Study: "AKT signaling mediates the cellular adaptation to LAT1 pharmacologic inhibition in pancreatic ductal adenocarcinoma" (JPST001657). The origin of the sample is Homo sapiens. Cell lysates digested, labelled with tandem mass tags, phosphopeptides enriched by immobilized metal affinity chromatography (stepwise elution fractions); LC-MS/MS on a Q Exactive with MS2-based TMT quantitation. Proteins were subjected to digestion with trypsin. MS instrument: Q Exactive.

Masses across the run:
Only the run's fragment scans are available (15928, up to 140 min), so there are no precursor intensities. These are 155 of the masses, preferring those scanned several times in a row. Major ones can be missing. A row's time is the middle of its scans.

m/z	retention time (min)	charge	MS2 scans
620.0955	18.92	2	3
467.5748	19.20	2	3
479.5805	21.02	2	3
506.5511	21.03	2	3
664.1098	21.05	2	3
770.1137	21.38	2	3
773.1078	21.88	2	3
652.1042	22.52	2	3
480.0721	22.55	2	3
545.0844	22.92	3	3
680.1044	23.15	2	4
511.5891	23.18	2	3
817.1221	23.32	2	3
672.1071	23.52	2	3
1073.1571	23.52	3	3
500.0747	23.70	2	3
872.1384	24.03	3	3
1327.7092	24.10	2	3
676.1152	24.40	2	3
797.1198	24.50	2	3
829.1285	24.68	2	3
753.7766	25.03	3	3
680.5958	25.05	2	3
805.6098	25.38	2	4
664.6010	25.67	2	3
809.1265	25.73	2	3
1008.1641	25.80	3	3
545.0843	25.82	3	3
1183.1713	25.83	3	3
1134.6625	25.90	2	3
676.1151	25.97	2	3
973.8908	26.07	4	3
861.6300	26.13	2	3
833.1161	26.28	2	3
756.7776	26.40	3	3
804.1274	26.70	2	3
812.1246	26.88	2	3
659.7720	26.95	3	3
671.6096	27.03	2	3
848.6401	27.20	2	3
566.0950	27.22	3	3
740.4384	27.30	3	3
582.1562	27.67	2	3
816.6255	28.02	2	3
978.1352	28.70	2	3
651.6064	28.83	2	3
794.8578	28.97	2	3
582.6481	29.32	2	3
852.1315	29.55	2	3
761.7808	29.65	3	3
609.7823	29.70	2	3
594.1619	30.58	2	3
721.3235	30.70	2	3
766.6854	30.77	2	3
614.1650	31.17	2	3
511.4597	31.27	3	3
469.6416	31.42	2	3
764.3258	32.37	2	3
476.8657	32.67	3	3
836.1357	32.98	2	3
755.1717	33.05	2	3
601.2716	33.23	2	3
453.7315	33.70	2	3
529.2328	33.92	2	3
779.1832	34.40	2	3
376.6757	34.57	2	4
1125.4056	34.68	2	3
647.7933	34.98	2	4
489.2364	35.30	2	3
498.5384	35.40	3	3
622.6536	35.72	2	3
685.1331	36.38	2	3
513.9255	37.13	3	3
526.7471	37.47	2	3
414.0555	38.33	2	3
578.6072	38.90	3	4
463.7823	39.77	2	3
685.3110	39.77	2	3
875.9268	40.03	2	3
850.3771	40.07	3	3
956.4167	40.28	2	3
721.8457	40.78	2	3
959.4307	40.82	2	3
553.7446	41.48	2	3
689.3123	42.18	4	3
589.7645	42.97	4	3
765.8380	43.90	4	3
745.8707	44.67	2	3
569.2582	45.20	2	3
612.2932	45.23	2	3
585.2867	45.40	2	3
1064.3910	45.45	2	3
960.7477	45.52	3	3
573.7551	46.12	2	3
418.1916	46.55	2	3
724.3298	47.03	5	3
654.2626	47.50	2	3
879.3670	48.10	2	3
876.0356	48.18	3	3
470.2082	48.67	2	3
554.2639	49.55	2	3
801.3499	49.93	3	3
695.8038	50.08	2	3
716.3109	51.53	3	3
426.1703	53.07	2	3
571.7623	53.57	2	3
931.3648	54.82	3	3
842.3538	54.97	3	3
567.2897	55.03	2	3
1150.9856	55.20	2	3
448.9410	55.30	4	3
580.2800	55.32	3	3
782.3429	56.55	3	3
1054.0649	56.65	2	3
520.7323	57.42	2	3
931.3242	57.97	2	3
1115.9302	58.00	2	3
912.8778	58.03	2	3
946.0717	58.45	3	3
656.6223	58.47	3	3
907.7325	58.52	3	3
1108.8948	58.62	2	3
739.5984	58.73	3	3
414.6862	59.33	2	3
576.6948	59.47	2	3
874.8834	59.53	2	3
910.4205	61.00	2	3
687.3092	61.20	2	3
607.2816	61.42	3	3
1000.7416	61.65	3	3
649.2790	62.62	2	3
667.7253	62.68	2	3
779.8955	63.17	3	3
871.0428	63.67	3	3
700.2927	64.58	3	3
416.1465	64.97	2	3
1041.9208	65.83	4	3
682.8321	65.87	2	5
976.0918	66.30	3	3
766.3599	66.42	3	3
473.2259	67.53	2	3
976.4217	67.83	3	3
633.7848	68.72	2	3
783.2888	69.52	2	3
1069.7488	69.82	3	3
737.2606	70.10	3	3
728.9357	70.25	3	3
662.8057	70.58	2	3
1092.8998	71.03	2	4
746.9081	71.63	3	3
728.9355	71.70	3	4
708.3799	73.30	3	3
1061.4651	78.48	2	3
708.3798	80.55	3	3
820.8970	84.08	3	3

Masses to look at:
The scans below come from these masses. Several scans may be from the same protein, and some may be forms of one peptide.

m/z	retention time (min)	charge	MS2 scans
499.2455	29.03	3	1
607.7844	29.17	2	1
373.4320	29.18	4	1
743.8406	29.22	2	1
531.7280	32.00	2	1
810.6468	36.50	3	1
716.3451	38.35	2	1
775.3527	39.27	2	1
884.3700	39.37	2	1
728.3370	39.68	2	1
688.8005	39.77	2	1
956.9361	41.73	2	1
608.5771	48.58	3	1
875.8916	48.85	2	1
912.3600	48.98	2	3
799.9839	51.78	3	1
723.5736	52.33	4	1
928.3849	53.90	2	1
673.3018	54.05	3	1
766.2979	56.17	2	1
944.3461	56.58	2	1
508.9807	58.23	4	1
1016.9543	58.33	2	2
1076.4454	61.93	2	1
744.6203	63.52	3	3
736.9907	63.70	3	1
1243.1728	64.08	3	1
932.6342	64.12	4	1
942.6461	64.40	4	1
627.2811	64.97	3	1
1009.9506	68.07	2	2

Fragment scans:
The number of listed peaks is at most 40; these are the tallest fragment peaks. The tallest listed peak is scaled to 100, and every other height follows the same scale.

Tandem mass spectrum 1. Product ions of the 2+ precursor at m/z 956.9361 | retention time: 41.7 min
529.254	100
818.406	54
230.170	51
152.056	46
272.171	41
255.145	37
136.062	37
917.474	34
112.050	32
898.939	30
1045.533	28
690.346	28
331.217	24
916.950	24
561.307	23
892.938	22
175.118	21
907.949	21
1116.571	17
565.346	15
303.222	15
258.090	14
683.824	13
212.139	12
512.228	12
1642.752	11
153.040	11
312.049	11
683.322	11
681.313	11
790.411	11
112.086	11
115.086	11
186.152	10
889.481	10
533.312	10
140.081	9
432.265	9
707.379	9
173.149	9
Match: (tmt)-TTEEQVQAST(ph)PC(cam)PR
Confidence: 0.80
Alternative assignments: (tmt)-TTEEQVQAS(ph)TPC(cam)PR (0.15)
The doubt is over which residue is modified.
Fragment annotation, taking the likeliest candidate: 175.12 is y1, 272.17 is y2, 529.25 is y4, 331.22 is b1, 432.27 is b2, 561.31 is b3, 690.35 is b4, 818.41 is b5, 917.47 is b6, 1045.53 is b7, 1116.57 is b8, 255.15 is y2-NH3, 512.23 is y4-NH3, 303.22 is a1, 533.31 is a3, 790.41 is a5, 889.48 is a6, 907.95 is parent-H3PO4^2+, 258.09 is internal PC(cam), 112.09 is imm(R-NH3), 230.17 is cleaved tag

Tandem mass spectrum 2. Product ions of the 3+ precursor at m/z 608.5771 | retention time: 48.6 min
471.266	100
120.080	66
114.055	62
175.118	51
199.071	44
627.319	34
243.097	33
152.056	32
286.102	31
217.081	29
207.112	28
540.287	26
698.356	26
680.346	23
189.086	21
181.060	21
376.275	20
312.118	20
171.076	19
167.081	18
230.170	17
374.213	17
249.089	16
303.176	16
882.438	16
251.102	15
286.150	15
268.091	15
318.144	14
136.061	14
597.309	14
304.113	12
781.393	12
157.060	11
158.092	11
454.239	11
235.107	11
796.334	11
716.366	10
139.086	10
Match: (ac)-AESSESFTM(ox)ASS(ph)PAQR
Confidence: 0.95
Fragment annotation: 175.12 is y1, 303.18 is y2, 374.21 is y3, 471.27 is y4, 796.33 is y7, 114.06 is b1, 243.10 is b2, 158.09 is y1-NH3, 286.15 is y2-NH3, 454.24 is y4-NH3, 540.29 is y5-H3PO4, 627.32 is y6-H3PO4, 698.36 is y7-H3PO4, 312.12 is b3-H2O, 189.09 is internal ES-CO, 199.07 is internal ES-H2O, 207.11 is internal SF-CO, 217.08 is internal ES, 235.11 is internal SF, 249.09 is internal TM(ox), 286.10 is internal ESS-H2O, 304.11 is internal ESS, 120.08 is imm(F)

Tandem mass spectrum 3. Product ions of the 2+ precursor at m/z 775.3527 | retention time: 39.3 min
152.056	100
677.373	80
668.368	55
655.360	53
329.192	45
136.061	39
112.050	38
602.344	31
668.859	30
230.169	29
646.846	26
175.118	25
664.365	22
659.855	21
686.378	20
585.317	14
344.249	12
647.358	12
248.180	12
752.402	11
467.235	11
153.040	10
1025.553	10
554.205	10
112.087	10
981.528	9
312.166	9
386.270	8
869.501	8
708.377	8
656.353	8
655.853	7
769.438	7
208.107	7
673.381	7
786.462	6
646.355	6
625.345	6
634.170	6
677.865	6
Match: (tmt)-RTDALT(ph)SS(ph)PGR
Confidence: 0.50
Alternative assignments: (tmt)-RTDALTS(ph)S(ph)PGR (0.45); (tmt)-RTDALT(ph)S(ph)SPGR (0.05)
The doubt is over which residue is modified.
Fragment annotation, taking the likeliest candidate: 175.12 is y1, 329.19 is y3, 386.27 is b1, 602.34 is b3, 673.38 is b4, 786.46 is b5, 312.17 is y3-NH3, 585.32 is b3-NH3, 656.35 is b4-NH3, 769.44 is b5-NH3, 869.50 is b6-H3PO4, 112.09 is imm(R-NH3), 230.17 is cleaved tag

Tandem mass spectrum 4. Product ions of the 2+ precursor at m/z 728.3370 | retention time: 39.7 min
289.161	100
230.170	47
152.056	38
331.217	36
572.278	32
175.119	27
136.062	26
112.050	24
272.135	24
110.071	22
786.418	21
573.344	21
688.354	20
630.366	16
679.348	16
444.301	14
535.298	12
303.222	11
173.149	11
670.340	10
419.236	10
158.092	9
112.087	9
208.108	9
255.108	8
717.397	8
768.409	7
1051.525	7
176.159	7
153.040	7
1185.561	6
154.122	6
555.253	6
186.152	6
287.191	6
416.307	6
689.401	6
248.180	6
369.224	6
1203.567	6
Match: (tmt)-TIEGSS(ph)PADNR
Confidence: 0.98
Fragment annotation: 175.12 is y1, 289.16 is y2, 572.28 is y5, 331.22 is b1, 444.30 is b2, 573.34 is b3, 630.37 is b4, 717.40 is b5, 158.09 is y1-NH3, 272.14 is y2-NH3, 555.25 is y5-NH3, 786.42 is b6-H3PO4, 303.22 is a1, 416.31 is a2, 689.40 is a5, 679.35 is parent-H3PO4^2+, 112.09 is imm(R-NH3), 230.17 is cleaved tag

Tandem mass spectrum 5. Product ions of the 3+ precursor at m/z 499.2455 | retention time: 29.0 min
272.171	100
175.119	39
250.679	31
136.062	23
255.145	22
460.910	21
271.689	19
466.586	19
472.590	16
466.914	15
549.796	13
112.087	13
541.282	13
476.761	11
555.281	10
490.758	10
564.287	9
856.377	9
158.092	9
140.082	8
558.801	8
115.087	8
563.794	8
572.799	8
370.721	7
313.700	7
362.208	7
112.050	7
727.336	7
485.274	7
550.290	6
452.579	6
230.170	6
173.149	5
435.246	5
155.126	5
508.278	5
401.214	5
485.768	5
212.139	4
Match: (tmt)-RRES(ph)QEEPR
Confidence: 0.99
Fragment annotation: 175.12 is y1, 272.17 is y2, 401.21 is y3, 271.69 is b2^2+, 158.09 is y1-NH3, 255.15 is y2-NH3, 727.34 is y6-H3PO4, 856.38 is y7-H3PO4, 370.72 is b4-H3PO4^2+, 563.79 is b7-H3PO4^2+, 466.59 is parent-H3PO4^3+, 112.09 is imm(R-NH3), 230.17 is cleaved tag

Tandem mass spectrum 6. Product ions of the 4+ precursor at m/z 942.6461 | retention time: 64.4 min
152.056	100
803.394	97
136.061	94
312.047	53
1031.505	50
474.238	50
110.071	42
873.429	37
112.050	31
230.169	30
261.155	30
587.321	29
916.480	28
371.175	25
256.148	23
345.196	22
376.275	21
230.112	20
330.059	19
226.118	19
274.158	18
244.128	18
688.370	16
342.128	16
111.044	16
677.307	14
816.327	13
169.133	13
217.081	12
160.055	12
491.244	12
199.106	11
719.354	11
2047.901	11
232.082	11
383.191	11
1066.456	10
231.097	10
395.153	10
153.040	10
Match: no confident match

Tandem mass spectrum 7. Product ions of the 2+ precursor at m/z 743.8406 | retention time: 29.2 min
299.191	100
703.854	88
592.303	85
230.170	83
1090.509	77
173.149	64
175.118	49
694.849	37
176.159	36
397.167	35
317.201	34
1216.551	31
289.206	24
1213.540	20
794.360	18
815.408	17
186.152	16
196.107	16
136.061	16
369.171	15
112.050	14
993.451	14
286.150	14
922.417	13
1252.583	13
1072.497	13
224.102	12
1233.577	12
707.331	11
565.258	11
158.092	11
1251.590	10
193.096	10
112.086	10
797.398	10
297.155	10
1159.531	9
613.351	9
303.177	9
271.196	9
Match: (tmt)-S(ph)PAQSDSTTQR
Confidence: 0.99
Fragment annotation: 175.12 is y1, 303.18 is y2, 592.30 is y5, 707.33 is y6, 794.36 is y7, 922.42 is y8, 993.45 is y9, 1090.51 is y10, 397.17 is b1, 565.26 is b3, 158.09 is y1-NH3, 286.15 is y2-NH3, 1072.50 is y10-H2O, 797.40 is b6-H3PO4, 369.17 is a1, 694.85 is parent-H3PO4^2+, 297.16 is internal PAQ, 112.09 is imm(R-NH3), 230.17 is cleaved tag

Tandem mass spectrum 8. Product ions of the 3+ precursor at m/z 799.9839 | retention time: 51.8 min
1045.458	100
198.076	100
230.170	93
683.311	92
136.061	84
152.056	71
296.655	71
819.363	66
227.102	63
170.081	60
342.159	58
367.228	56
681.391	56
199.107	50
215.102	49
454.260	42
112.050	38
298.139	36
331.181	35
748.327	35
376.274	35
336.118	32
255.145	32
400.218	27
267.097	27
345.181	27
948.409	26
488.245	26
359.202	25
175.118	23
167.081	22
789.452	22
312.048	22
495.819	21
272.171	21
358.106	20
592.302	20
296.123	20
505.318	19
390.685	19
Match: (tmt)-HSC(cam)S(ph)PMGDGDPEAMEESPR
Confidence: 0.98
Fragment annotation: 175.12 is y1, 272.17 is y2, 359.20 is y3, 488.25 is y4, 748.33 is y6, 819.36 is y7, 948.41 is y8, 1045.46 is y9, 367.23 is b1, 454.26 is b2, 255.15 is y2-NH3, 683.31 is b4-H3PO4, 342.16 is b4-H3PO4^2+, 390.69 is b5-H3PO4^2+, 298.14 is internal PEA, 230.17 is cleaved tag

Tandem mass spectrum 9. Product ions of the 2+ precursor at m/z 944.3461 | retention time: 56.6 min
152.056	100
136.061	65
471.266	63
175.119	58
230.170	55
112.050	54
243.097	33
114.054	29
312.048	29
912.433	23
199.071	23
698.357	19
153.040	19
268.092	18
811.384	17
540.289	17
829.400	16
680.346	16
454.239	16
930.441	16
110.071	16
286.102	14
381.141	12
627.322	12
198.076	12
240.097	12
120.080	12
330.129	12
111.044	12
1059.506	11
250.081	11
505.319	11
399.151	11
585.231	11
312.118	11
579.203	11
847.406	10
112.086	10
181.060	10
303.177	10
Against scan 2, the neutral mass is about 63.97 Da heavier. Recurring here: scan 2's b1, b2, y1, y2 and y4.
Match: (ac)-AESSES(ph)FTMASS(ph)PAQR
Confidence: 0.55
Alternative assignments: (ac)-AESS(ph)ESFTMASS(ph)PAQR (0.40)
The doubt is over which residue is modified.
Fragment annotation, taking the likeliest candidate: 175.12 is y1, 303.18 is y2, 471.27 is y4, 114.05 is b1, 243.10 is b2, 330.13 is b3, 454.24 is y4-NH3, 540.29 is y5-H3PO4, 627.32 is y6-H3PO4, 698.36 is y7-H3PO4, 829.40 is y8-H3PO4, 930.44 is y9-H3PO4, 312.12 is b3-H2O, 399.15 is b4-H2O, 112.09 is imm(R-NH3), 120.08 is imm(F)

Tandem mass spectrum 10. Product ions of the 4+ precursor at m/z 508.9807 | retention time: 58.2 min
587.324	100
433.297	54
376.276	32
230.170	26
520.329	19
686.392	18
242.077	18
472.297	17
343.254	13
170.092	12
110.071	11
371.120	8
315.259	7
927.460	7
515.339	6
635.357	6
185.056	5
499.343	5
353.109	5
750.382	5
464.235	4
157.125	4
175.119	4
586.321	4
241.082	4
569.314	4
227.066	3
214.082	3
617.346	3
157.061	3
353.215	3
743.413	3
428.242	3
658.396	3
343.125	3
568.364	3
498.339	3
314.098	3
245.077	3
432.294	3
Match: (tmt)-IEDVGS(ph)DEEDDSGK(tmt)
Confidence: 0.99
Fragment annotation: 376.28 is y1, 433.30 is y2, 520.33 is y3, 635.36 is y4, 750.38 is y5, 343.25 is b1, 472.30 is b2, 587.32 is b3, 686.39 is b4, 743.41 is b5, 617.35 is y4-H2O, 569.31 is b3-H2O, 927.46 is b7-H3PO4, 315.26 is a1, 658.40 is a4, 227.07 is internal ED-H2O, 245.08 is internal ED, 230.17 is cleaved tag

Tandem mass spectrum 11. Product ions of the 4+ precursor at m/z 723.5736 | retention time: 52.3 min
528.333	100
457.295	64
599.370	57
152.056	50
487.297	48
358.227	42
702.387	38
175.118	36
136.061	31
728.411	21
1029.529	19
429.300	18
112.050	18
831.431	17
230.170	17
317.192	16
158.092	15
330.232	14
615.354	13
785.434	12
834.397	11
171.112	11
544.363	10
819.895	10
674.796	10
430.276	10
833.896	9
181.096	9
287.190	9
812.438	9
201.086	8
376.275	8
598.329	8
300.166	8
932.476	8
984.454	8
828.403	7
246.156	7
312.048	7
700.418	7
Match: (tmt)-GAVAAEGAS(ph)DT(ph)EREEPTESQGLAAR
Confidence: 0.98
Fragment annotation: 175.12 is y1, 246.16 is y2, 317.19 is y3, 430.28 is y4, 487.30 is y5, 615.35 is y6, 702.39 is y7, 831.43 is y8, 932.48 is y9, 1029.53 is y10, 287.19 is b1, 358.23 is b2, 457.30 is b3, 528.33 is b4, 599.37 is b5, 728.41 is b6, 785.43 is b7, 158.09 is y1-NH3, 300.17 is y3-NH3, 598.33 is y6-NH3, 828.40 is y15-H3PO4^2+, 330.23 is a2, 429.30 is a3, 700.42 is a6, 171.11 is internal AV, 201.09 is internal AE, 230.17 is cleaved tag

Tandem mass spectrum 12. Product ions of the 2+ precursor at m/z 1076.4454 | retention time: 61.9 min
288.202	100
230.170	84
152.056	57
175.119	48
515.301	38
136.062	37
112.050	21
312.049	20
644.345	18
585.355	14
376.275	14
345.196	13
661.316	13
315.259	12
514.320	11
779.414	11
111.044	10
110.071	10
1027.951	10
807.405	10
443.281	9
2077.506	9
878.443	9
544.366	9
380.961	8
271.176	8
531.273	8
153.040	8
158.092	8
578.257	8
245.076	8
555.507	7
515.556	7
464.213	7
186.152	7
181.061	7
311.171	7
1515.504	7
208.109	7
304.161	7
Match: (tmt)-IGDEYAEDS(ph)SDEEDIR
Confidence: 0.60
Alternative assignments: (tmt)-IGDEYAEDSS(ph)DEEDIR (0.30)
The doubt is over which residue is modified.
Fragment annotation, taking the likeliest candidate: 175.12 is y1, 288.20 is y2, 661.32 is y5, 515.30 is b3, 644.35 is b4, 807.41 is b5, 878.44 is b6, 158.09 is y1-NH3, 271.18 is y2-NH3, 315.26 is a1, 779.41 is a5, 230.17 is cleaved tag

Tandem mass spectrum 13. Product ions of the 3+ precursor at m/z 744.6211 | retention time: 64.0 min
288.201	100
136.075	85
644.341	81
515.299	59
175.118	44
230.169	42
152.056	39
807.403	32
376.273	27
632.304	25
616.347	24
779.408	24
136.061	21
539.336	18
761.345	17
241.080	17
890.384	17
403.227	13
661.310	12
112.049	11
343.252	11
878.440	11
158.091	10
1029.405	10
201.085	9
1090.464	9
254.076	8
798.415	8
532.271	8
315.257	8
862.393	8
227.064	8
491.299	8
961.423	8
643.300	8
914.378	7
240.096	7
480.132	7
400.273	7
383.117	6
Match: (tmt)-IGDEYAEDS(ph)S(ph)DEEDIR
Confidence: 0.99
Fragment annotation: 175.12 is y1, 288.20 is y2, 403.23 is y3, 532.27 is y4, 661.31 is y5, 343.25 is b1, 400.27 is b2, 515.30 is b3, 644.34 is b4, 807.40 is b5, 878.44 is b6, 158.09 is y1-NH3, 643.30 is y5-H2O, 315.26 is a1, 616.35 is a4, 779.41 is a5, 201.09 is internal AE, 136.08 is imm(Y), 230.17 is cleaved tag

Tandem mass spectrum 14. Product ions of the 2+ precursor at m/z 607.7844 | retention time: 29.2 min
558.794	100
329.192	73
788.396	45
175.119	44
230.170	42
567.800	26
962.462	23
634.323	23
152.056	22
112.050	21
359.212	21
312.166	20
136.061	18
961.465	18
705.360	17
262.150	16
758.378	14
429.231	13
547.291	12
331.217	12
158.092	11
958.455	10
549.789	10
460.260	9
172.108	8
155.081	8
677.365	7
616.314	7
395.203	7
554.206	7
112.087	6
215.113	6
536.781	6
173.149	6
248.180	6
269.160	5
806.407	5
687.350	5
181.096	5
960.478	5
Match: (tmt)-ETSSAT(ph)PGR
Confidence: 0.99
Fragment annotation: 175.12 is y1, 329.19 is y3, 359.21 is b1, 460.26 is b2, 547.29 is b3, 634.32 is b4, 705.36 is b5, 158.09 is y1-NH3, 215.11 is y2-NH3, 312.17 is y3-NH3, 758.38 is y8-H3PO4, 616.31 is b4-H2O, 687.35 is b5-H2O, 788.40 is b6-H3PO4, 331.22 is a1, 677.37 is a5, 558.79 is parent-H3PO4^2+, 155.08 is internal PG, 112.09 is imm(R-NH3), 230.17 is cleaved tag

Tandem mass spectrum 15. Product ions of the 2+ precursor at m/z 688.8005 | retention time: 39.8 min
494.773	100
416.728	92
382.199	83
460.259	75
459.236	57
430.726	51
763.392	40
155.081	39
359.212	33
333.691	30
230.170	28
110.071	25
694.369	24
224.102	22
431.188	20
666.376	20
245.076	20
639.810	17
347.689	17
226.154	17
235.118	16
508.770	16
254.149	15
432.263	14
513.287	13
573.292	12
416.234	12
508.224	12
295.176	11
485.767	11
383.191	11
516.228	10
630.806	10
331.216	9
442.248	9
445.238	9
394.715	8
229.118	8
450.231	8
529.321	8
Match: (tmt)-ETPHS(ph)PGVED
Confidence: 0.99
Fragment annotation: 516.23 is y5, 359.21 is b1, 460.26 is b2, 694.37 is b4, 431.19 is b5^2+, 508.22 is b7^2+, 245.08 is y2-H2O, 442.25 is b2-H2O, 763.39 is b5-H3PO4, 382.20 is b5-H3PO4^2+, 430.73 is b6-H3PO4^2+, 459.24 is b7-H3PO4^2+, 508.77 is b8-H3PO4^2+, 573.29 is b9-H3PO4^2+, 331.22 is a1, 432.26 is a2, 529.32 is a3, 666.38 is a4, 639.81 is parent-H3PO4^2+, 155.08 is internal PG, 229.12 is internal VE, 235.12 is internal PH, 254.15 is internal PGV, 383.19 is internal PGVE, 110.07 is imm(H), 230.17 is cleaved tag

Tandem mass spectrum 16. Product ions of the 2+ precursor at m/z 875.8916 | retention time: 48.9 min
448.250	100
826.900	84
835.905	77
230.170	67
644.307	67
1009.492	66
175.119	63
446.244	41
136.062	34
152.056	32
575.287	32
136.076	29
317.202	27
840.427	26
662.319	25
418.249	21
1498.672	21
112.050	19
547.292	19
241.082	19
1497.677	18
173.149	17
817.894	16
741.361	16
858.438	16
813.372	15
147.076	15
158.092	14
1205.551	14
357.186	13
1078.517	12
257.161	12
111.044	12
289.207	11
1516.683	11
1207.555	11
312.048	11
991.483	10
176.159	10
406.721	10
Match: (tmt)-SEESPVYS(ph)N(deam)SSVR
Confidence: 0.90
Fragment annotation: 175.12 is y1, 448.25 is y4, 317.20 is b1, 446.24 is b2, 575.29 is b3, 662.32 is b4, 858.44 is b6, 158.09 is y1-NH3, 257.16 is y2-NH3, 991.48 is y9-H3PO4, 1078.52 is y10-H3PO4, 1207.56 is y11-H3PO4, 644.31 is b4-H2O, 741.36 is b5-H2O, 840.43 is b6-H2O, 1205.55 is b9-H3PO4, 289.21 is a1, 418.25 is a2, 547.29 is a3, 826.90 is parent-H3PO4^2+, 136.08 is imm(Y), 230.17 is cleaved tag

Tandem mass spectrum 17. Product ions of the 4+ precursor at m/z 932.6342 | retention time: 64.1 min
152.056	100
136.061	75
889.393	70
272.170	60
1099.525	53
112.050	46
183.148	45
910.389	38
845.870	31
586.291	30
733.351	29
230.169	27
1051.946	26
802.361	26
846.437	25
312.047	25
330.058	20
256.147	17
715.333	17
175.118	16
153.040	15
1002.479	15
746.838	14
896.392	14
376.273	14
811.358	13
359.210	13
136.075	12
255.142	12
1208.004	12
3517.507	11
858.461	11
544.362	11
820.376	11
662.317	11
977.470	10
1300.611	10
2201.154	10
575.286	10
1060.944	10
Match: (tmt)-ESESALMEDRDES(ph)EVSDEGGS(ph)PISSEGQEPR
Confidence: 0.75
Alternative assignments: (tmt)-ESESALMEDRDES(ph)EVS(ph)DEGGSPISSEGQEPR (0.20)
The doubt is over which residue is modified.
Fragment annotation, taking the likeliest candidate: 175.12 is y1, 272.17 is y2, 586.29 is y5, 715.33 is y6, 802.36 is y7, 889.39 is y8, 1002.48 is y9, 1099.53 is y10, 359.21 is b1, 575.29 is b3, 662.32 is b4, 733.35 is b5, 846.44 is b6, 977.47 is b7, 746.84 is b11^2+, 811.36 is b12^2+, 255.14 is y2-NH3, 845.87 is b13-H3PO4^2+, 910.39 is b14-H3PO4^2+, 1060.94 is b17-H3PO4^2+, 230.17 is cleaved tag

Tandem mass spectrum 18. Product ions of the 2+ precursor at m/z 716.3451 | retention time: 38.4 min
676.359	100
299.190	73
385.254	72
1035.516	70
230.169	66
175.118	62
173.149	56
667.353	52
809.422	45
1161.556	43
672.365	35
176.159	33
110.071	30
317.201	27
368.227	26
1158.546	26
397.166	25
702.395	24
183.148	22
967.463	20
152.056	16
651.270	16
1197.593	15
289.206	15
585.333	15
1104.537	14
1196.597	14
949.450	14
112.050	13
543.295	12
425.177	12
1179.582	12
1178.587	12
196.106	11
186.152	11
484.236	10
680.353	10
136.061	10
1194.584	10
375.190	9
Match: (tmt)-S(ph)PEHSAEPIR
Confidence: 0.99
Fragment annotation: 175.12 is y1, 385.25 is y3, 585.33 is y5, 672.37 is y6, 809.42 is y7, 1035.52 is y9, 397.17 is b1, 368.23 is y3-NH3, 375.19 is b5-H3PO4^2+, 949.45 is b7-H3PO4, 667.35 is parent-H3PO4^2+, 425.18 is internal EHSA, 651.27 is internal PEHSAE, 110.07 is imm(H), 230.17 is cleaved tag

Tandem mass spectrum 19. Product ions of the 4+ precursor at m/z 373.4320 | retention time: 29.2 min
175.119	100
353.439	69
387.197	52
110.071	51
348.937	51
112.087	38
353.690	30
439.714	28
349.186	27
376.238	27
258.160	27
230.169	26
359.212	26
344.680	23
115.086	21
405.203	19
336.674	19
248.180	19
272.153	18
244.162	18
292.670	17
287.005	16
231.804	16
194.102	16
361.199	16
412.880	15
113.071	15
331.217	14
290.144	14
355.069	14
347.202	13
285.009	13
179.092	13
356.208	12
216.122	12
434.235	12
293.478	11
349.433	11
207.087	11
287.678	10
Match: (tmt)-ERS(ph)HERPDR
Confidence: 0.99
Fragment annotation: 175.12 is y1, 290.14 is y2, 387.20 is y3, 194.10 is y3^2+, 272.15 is y4^2+, 336.67 is y5^2+, 405.20 is y6^2+, 359.21 is b1, 258.16 is b2^2+, 439.71 is y7-H3PO4^2+, 292.67 is b3-H3PO4^2+, 361.20 is b4-H3PO4^2+, 331.22 is a1, 348.94 is parent-H3PO4^4+, 110.07 is imm(H), 112.09 is imm(R-NH3), 230.17 is cleaved tag, 349.19 is parent-H3PO4^4+ M+1, 349.43 is parent-H3PO4^4+ M+2

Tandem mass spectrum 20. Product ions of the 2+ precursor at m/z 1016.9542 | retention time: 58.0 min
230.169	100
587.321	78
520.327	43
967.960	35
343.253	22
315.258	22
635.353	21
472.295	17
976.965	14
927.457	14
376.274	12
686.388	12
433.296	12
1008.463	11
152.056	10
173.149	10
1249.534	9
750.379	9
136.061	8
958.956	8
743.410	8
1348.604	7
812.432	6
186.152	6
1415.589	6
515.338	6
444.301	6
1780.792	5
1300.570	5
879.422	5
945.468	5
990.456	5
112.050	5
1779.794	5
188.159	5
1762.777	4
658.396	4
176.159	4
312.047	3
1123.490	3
Same neutral mass as scan 10, at another charge and at about the same time. Recurring here: that scan's b3, b4, b5, y1, y2, y3, y4 and y5.
Match: (tmt)-IEDVGS(ph)DEEDDSGK(tmt)
Confidence: 0.99
Fragment annotation: 376.27 is y1, 433.30 is y2, 520.33 is y3, 635.35 is y4, 750.38 is y5, 879.42 is y6, 1008.46 is y7, 1123.49 is y8, 343.25 is b1, 472.30 is b2, 587.32 is b3, 686.39 is b4, 743.41 is b5, 990.46 is y7-H2O, 1249.53 is y10-H3PO4, 1348.60 is y11-H3PO4, 812.43 is b6-H3PO4, 927.46 is b7-H3PO4, 1300.57 is b10-H3PO4, 1415.59 is b11-H3PO4, 315.26 is a1, 444.30 is a2, 658.40 is a4, 967.96 is parent-H3PO4^2+, 230.17 is cleaved tag

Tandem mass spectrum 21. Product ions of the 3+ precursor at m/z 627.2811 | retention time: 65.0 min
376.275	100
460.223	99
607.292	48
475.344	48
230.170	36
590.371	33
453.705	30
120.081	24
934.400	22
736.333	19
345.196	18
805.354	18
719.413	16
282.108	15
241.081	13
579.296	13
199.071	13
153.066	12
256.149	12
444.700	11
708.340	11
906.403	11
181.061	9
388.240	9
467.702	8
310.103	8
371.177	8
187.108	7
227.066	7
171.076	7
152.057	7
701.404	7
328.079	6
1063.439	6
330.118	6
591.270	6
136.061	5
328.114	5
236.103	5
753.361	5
Match: (tmt)-DDFES(ph)EEEDVK(tmt)
Confidence: 0.99
Fragment annotation: 376.28 is y1, 475.34 is y2, 590.37 is y3, 719.41 is y4, 345.20 is b1, 460.22 is b2, 607.29 is b3, 736.33 is b4, 701.40 is y4-H2O, 805.35 is b5-H3PO4, 934.40 is b6-H3PO4, 1063.44 is b7-H3PO4, 579.30 is a3, 708.34 is a4, 120.08 is imm(F), 230.17 is cleaved tag

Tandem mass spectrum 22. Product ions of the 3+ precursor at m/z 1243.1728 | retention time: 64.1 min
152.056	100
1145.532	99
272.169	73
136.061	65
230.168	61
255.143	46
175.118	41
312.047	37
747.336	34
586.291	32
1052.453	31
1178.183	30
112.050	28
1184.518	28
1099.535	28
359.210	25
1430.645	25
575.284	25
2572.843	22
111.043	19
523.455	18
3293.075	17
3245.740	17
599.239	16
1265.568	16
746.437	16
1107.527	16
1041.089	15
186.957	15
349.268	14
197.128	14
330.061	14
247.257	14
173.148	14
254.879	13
Match: (tmt)-ESES(ph)ALMEDRDESEVSDEGGS(ph)PISSEGQEPR
Confidence: 0.40
Alternative assignments: (tmt)-ESES(ph)ALMEDRDESEVS(ph)DEGGSPISSEGQEPR (0.05); (tmt)-ESES(ph)ALMEDRDES(ph)EVSDEGGSPISSEGQEPR (0.05)
The doubt is over which residue is modified.
Fragment annotation, taking the likeliest candidate: 175.12 is y1, 272.17 is y2, 586.29 is y5, 1099.54 is y10, 359.21 is b1, 575.28 is b3, 255.14 is y2-NH3, 230.17 is cleaved tag

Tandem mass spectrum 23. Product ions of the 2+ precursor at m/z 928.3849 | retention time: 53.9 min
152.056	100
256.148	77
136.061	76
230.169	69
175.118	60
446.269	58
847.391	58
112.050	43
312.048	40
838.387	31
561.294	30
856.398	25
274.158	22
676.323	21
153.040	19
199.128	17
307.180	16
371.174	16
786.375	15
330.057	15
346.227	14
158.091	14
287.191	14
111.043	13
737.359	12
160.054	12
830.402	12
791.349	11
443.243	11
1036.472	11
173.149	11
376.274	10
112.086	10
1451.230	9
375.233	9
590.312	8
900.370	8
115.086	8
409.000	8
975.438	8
Match: (tmt)-GSSFEM(ox)T(ph)DDDSAIR
Confidence: 0.85
Alternative assignments: (tmt)-GSS(ph)FEM(ox)TDDDSAIR (0.10); (tmt)-GS(ph)SFEM(ox)TDDDSAIR (0.05)
The doubt is over which residue is modified.
Fragment annotation, taking the likeliest candidate: 175.12 is y1, 446.27 is y4, 561.29 is y5, 676.32 is y6, 791.35 is y7, 287.19 is b1, 737.36 is b5, 158.09 is y1-NH3, 443.24 is b3-H2O, 590.31 is b4-H2O, 346.23 is a2, 112.09 is imm(R-NH3), 230.17 is cleaved tag

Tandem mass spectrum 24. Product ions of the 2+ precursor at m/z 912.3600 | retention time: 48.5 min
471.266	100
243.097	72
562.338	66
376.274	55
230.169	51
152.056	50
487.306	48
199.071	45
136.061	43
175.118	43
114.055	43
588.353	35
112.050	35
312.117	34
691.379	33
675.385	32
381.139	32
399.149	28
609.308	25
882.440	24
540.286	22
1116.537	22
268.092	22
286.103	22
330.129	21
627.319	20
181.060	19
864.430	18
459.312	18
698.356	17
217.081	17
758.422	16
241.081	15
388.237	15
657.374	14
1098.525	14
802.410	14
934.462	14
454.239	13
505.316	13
The same neutral mass as scan 2, at another charge and at about the same time. Shared peaks include that scan's b1, b2, y1 and y4.
Match: (ac)-AESSESFTM(ox)ASS(ph)PAQR
Confidence: 0.95
Fragment annotation: 175.12 is y1, 471.27 is y4, 114.06 is b1, 243.10 is b2, 330.13 is b3, 454.24 is y4-NH3, 540.29 is y5-H3PO4, 627.32 is y6-H3PO4, 698.36 is y7-H3PO4, 312.12 is b3-H2O, 399.15 is b4-H2O

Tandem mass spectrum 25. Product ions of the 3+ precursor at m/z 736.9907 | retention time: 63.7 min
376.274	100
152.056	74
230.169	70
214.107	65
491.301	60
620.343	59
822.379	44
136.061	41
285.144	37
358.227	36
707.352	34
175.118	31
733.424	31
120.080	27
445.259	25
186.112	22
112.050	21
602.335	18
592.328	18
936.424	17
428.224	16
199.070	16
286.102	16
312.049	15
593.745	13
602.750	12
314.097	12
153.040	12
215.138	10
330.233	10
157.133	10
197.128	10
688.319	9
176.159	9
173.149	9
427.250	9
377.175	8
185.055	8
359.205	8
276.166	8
Match: (tmt)-QSFDDNDS(ph)EELEDK(tmt)
Confidence: 0.99
Fragment annotation: 376.27 is y1, 491.30 is y2, 620.34 is y3, 733.42 is y4, 358.23 is b1, 445.26 is b2, 592.33 is b3, 707.35 is b4, 822.38 is b5, 936.42 is b6, 602.34 is y3-H2O, 427.25 is b2-H2O, 330.23 is a1, 120.08 is imm(F), 230.17 is cleaved tag

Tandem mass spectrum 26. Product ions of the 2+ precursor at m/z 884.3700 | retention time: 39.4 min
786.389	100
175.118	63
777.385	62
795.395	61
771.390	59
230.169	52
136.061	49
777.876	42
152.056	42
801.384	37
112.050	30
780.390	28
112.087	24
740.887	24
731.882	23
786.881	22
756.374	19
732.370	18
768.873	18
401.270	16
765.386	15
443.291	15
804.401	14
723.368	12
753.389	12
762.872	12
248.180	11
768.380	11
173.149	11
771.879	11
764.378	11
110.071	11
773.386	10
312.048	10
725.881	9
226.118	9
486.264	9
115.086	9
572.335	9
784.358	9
Match: (tmt)-GREC(cam)S(ph)PTSS(ph)LER
Confidence: 0.65
Alternative assignments: (tmt)-GREC(cam)S(ph)PTS(ph)SLER (0.20); (tmt)-GREC(cam)S(ph)PT(ph)SSLER (0.15)
The doubt is over which residue is modified.
Fragment annotation, taking the likeliest candidate: 175.12 is y1, 443.29 is b2, 572.34 is b3, 732.37 is b4, 486.26 is y4-H3PO4, 771.39 is y7-H3PO4, 801.38 is b5-H3PO4, 112.09 is imm(R-NH3), 230.17 is cleaved tag

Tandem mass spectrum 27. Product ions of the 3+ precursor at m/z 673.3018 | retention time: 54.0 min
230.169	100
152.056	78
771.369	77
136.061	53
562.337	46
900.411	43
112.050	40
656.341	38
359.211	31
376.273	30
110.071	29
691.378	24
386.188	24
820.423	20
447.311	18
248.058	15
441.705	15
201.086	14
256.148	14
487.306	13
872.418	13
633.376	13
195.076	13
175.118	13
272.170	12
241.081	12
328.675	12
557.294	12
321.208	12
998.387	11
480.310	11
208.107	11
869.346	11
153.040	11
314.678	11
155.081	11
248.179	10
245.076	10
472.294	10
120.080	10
Match: (tmt)-EIS(ph)DDEAEEEK(tmt)GE
Confidence: 0.99
Fragment annotation: 562.34 is y3, 691.38 is y4, 820.42 is y5, 359.21 is b1, 472.29 is b2, 869.35 is b5, 998.39 is b6, 656.34 is b4-H3PO4, 771.37 is b5-H3PO4, 900.41 is b6-H3PO4, 230.17 is cleaved tag

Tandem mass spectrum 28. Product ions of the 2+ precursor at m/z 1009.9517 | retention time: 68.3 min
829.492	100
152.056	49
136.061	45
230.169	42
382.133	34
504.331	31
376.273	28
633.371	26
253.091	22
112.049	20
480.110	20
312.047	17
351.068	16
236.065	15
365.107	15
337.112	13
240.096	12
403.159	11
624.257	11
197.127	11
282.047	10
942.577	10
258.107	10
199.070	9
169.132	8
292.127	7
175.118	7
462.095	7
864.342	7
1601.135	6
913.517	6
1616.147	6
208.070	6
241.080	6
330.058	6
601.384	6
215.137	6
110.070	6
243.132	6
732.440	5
Match: unassigned

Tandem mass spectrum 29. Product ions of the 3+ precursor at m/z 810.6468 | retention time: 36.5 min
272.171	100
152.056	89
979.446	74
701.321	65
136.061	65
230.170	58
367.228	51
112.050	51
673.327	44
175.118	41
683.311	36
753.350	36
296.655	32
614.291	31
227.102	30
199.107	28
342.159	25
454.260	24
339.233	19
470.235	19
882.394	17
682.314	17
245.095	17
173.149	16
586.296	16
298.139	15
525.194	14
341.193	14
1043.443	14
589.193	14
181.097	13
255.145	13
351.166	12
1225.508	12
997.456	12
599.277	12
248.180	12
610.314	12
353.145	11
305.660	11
Compared with scan 8, this peptide measures about 31.99 Da heavier. Recurring here: that scan's b1, b2, y1 and y2.
Match: (tmt)-HSC(cam)SPM(ox)GDGDPEAM(ox)EES(ph)PR
Confidence: 0.99
Fragment annotation: 175.12 is y1, 272.17 is y2, 367.23 is b1, 454.26 is b2, 614.29 is b3, 701.32 is b4, 351.17 is b4^2+, 255.15 is y2-NH3, 341.19 is y3-H3PO4, 470.24 is y4-H3PO4, 599.28 is y5-H3PO4, 1043.44 is y9-H3PO4, 683.31 is b4-H2O, 342.16 is b4-H2O^2+, 1225.51 is b10-CH4SO, 339.23 is a1, 586.30 is a3, 673.33 is a4, 199.11 is internal PE-CO, 227.10 is internal PE, 245.10 is internal PM(ox), 298.14 is internal PEA, 589.19 is internal PM(ox)GDGD, 230.17 is cleaved tag

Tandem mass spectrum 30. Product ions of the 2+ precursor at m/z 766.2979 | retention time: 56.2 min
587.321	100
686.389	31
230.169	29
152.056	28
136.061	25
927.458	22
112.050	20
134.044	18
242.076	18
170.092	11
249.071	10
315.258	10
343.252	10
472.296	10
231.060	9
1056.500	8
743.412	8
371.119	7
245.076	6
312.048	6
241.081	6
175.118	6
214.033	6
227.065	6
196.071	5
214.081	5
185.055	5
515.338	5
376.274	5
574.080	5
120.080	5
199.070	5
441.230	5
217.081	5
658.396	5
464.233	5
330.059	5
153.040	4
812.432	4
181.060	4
Relative to scan 10, the neutral mass is about 501.31 Da lighter. Recurring here: that scan's b1, b2, b3, b4 and b5. Moved by the same mass: scan 10's y4 to 134.04 (y1 here), y5 to 249.07 (y2 here).
Match: (tmt)-IEDVGS(ph)DEEDD
Confidence: 0.99
Fragment annotation: 134.04 is y1, 249.07 is y2, 343.25 is b1, 472.30 is b2, 587.32 is b3, 686.39 is b4, 743.41 is b5, 231.06 is y2-H2O, 812.43 is b6-H3PO4, 927.46 is b7-H3PO4, 1056.50 is b8-H3PO4, 315.26 is a1, 658.40 is a4, 217.08 is internal ED-CO, 227.07 is internal ED-H2O, 245.08 is internal ED, 230.17 is cleaved tag

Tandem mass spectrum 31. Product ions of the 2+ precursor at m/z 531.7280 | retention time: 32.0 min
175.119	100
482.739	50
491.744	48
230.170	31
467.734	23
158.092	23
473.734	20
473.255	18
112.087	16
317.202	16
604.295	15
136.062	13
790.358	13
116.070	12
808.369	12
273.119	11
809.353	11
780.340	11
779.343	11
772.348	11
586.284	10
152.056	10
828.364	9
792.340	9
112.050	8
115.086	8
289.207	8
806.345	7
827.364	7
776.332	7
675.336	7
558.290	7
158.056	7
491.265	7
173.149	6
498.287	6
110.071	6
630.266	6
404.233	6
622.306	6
Match: (tmt)-SSS(ph)MADR
Confidence: 0.95
Fragment annotation: 175.12 is y1, 317.20 is b1, 404.23 is b2, 158.09 is y1-NH3, 273.12 is y2-NH3, 473.26 is b3-H3PO4, 604.30 is b4-H3PO4, 675.34 is b5-H3PO4, 790.36 is b6-H3PO4, 289.21 is a1, 482.74 is parent-H3PO4^2+, 112.09 is imm(R-NH3), 230.17 is cleaved tag

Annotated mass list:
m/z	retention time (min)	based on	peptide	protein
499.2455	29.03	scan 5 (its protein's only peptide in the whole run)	(tmt)-RRES(ph)QEEPR	EPS8L2 (rests on one peptide)
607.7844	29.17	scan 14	(tmt)-ETSSAT(ph)PGR	AFF4
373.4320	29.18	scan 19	(tmt)-ERS(ph)HERPDR	PHRF1
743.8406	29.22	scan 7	(tmt)-S(ph)PAQSDSTTQR	AFF4
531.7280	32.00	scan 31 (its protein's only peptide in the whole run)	(tmt)-SSS(ph)MADR	BAG2 (rests on one peptide)
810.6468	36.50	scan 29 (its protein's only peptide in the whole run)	(tmt)-HSC(cam)SPM(ox)GDGDPEAM(ox)EES(ph)PR	USP36 (rests on one peptide)
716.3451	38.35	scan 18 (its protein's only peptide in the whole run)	(tmt)-S(ph)PEHSAEPIR	KIDINS220 (rests on one peptide)
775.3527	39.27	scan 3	(tmt)-RTDALT(ph)SS(ph)PGR (site uncertain)	MCM2
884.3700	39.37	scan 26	(tmt)-GREC(cam)S(ph)PTSS(ph)LER (site uncertain)	PHRF1
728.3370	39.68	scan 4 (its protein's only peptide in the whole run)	(tmt)-TIEGSS(ph)PADNR	MTMR6 (rests on one peptide)
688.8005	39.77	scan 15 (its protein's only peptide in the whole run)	(tmt)-ETPHS(ph)PGVED	LIMA1 (rests on one peptide)
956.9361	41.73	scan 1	(tmt)-TTEEQVQAST(ph)PC(cam)PR (site uncertain)	BOP1
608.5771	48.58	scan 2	(ac)-AESSESFTM(ox)ASS(ph)PAQR	MCM2
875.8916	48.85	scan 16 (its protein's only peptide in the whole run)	(tmt)-SEESPVYS(ph)N(deam)SSVR	CENPC (rests on one peptide)
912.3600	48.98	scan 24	(ac)-AESSESFTM(ox)ASS(ph)PAQR	MCM2
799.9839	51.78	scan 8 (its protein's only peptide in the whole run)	(tmt)-HSC(cam)S(ph)PMGDGDPEAMEESPR	USP36 (rests on one peptide)
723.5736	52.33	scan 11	(tmt)-GAVAAEGAS(ph)DT(ph)EREEPTESQGLAAR	PHRF1
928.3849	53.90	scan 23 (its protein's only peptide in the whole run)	(tmt)-GSSFEM(ox)T(ph)DDDSAIR (site uncertain)	DHX30 (or a close relative) (rests on one peptide)
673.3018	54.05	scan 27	(tmt)-EIS(ph)DDEAEEEK(tmt)GE	HSP90AB1 (or a close relative)
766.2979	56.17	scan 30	(tmt)-IEDVGS(ph)DEEDD	HSP90AB1 (or a close relative)
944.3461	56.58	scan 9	(ac)-AESSES(ph)FTMASS(ph)PAQR (site uncertain)	MCM2
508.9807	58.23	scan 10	(tmt)-IEDVGS(ph)DEEDDSGK(tmt)	HSP90AB1 (or a close relative)
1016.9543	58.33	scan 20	(tmt)-IEDVGS(ph)DEEDDSGK(tmt)	HSP90AB1 (or a close relative)
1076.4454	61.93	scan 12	(tmt)-IGDEYAEDS(ph)SDEEDIR (site uncertain)	BOP1
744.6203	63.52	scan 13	(tmt)-IGDEYAEDS(ph)S(ph)DEEDIR	BOP1
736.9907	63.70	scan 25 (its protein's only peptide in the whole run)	(tmt)-QSFDDNDS(ph)EELEDK(tmt)	EIF5B (rests on one peptide)
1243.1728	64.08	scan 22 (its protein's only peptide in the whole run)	(tmt)-ESES(ph)ALMEDRDESEVSDEGGS(ph)PISSEGQEPR (only a guess)	GAK, if the peptide is right (rests on one peptide)
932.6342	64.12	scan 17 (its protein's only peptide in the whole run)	(tmt)-ESESALMEDRDES(ph)EVSDEGGS(ph)PISSEGQEPR (site uncertain)	GAK (rests on one peptide)
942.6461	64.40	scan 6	unknown	-
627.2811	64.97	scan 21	(tmt)-DDFES(ph)EEEDVK(tmt)	RBBP6
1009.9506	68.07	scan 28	unknown	-

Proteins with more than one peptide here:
- Scans 1, 12 and 13: 2 peptides of Ribosome biogenesis protein BOP1 (BOP1, Q14137). These scans cover residues 97-110 and 118-133 of its 746 residues.
- Scans 2, 3, 9 and 24: 2 peptides of DNA replication licensing factor MCM2 (MCM2, P49736). These scans cover residues 2-17 and 34-44 of its 904 residues.
- Scans 7 and 14: 2 peptides of AF4/FMR2 family member 4 (AFF4, Q9UHB7). These scans cover residues 523-531 and 549-559 of its 1163 residues.
- Scans 10, 20, 27 and 30: 3 peptides of Heat shock protein HSP 90-beta (HSP90AB1, P08238). These scans cover residues 224-236 and 250-263 of its 724 residues. Each could also come from a close relative.
- Scans 11, 19 and 26: 3 peptides of PHD and RING finger domain-containing protein 1 (PHRF1, Q9P1Y6). These scans cover residues 907-931, 1120-1131 and 1140-1148 of its 1649 residues.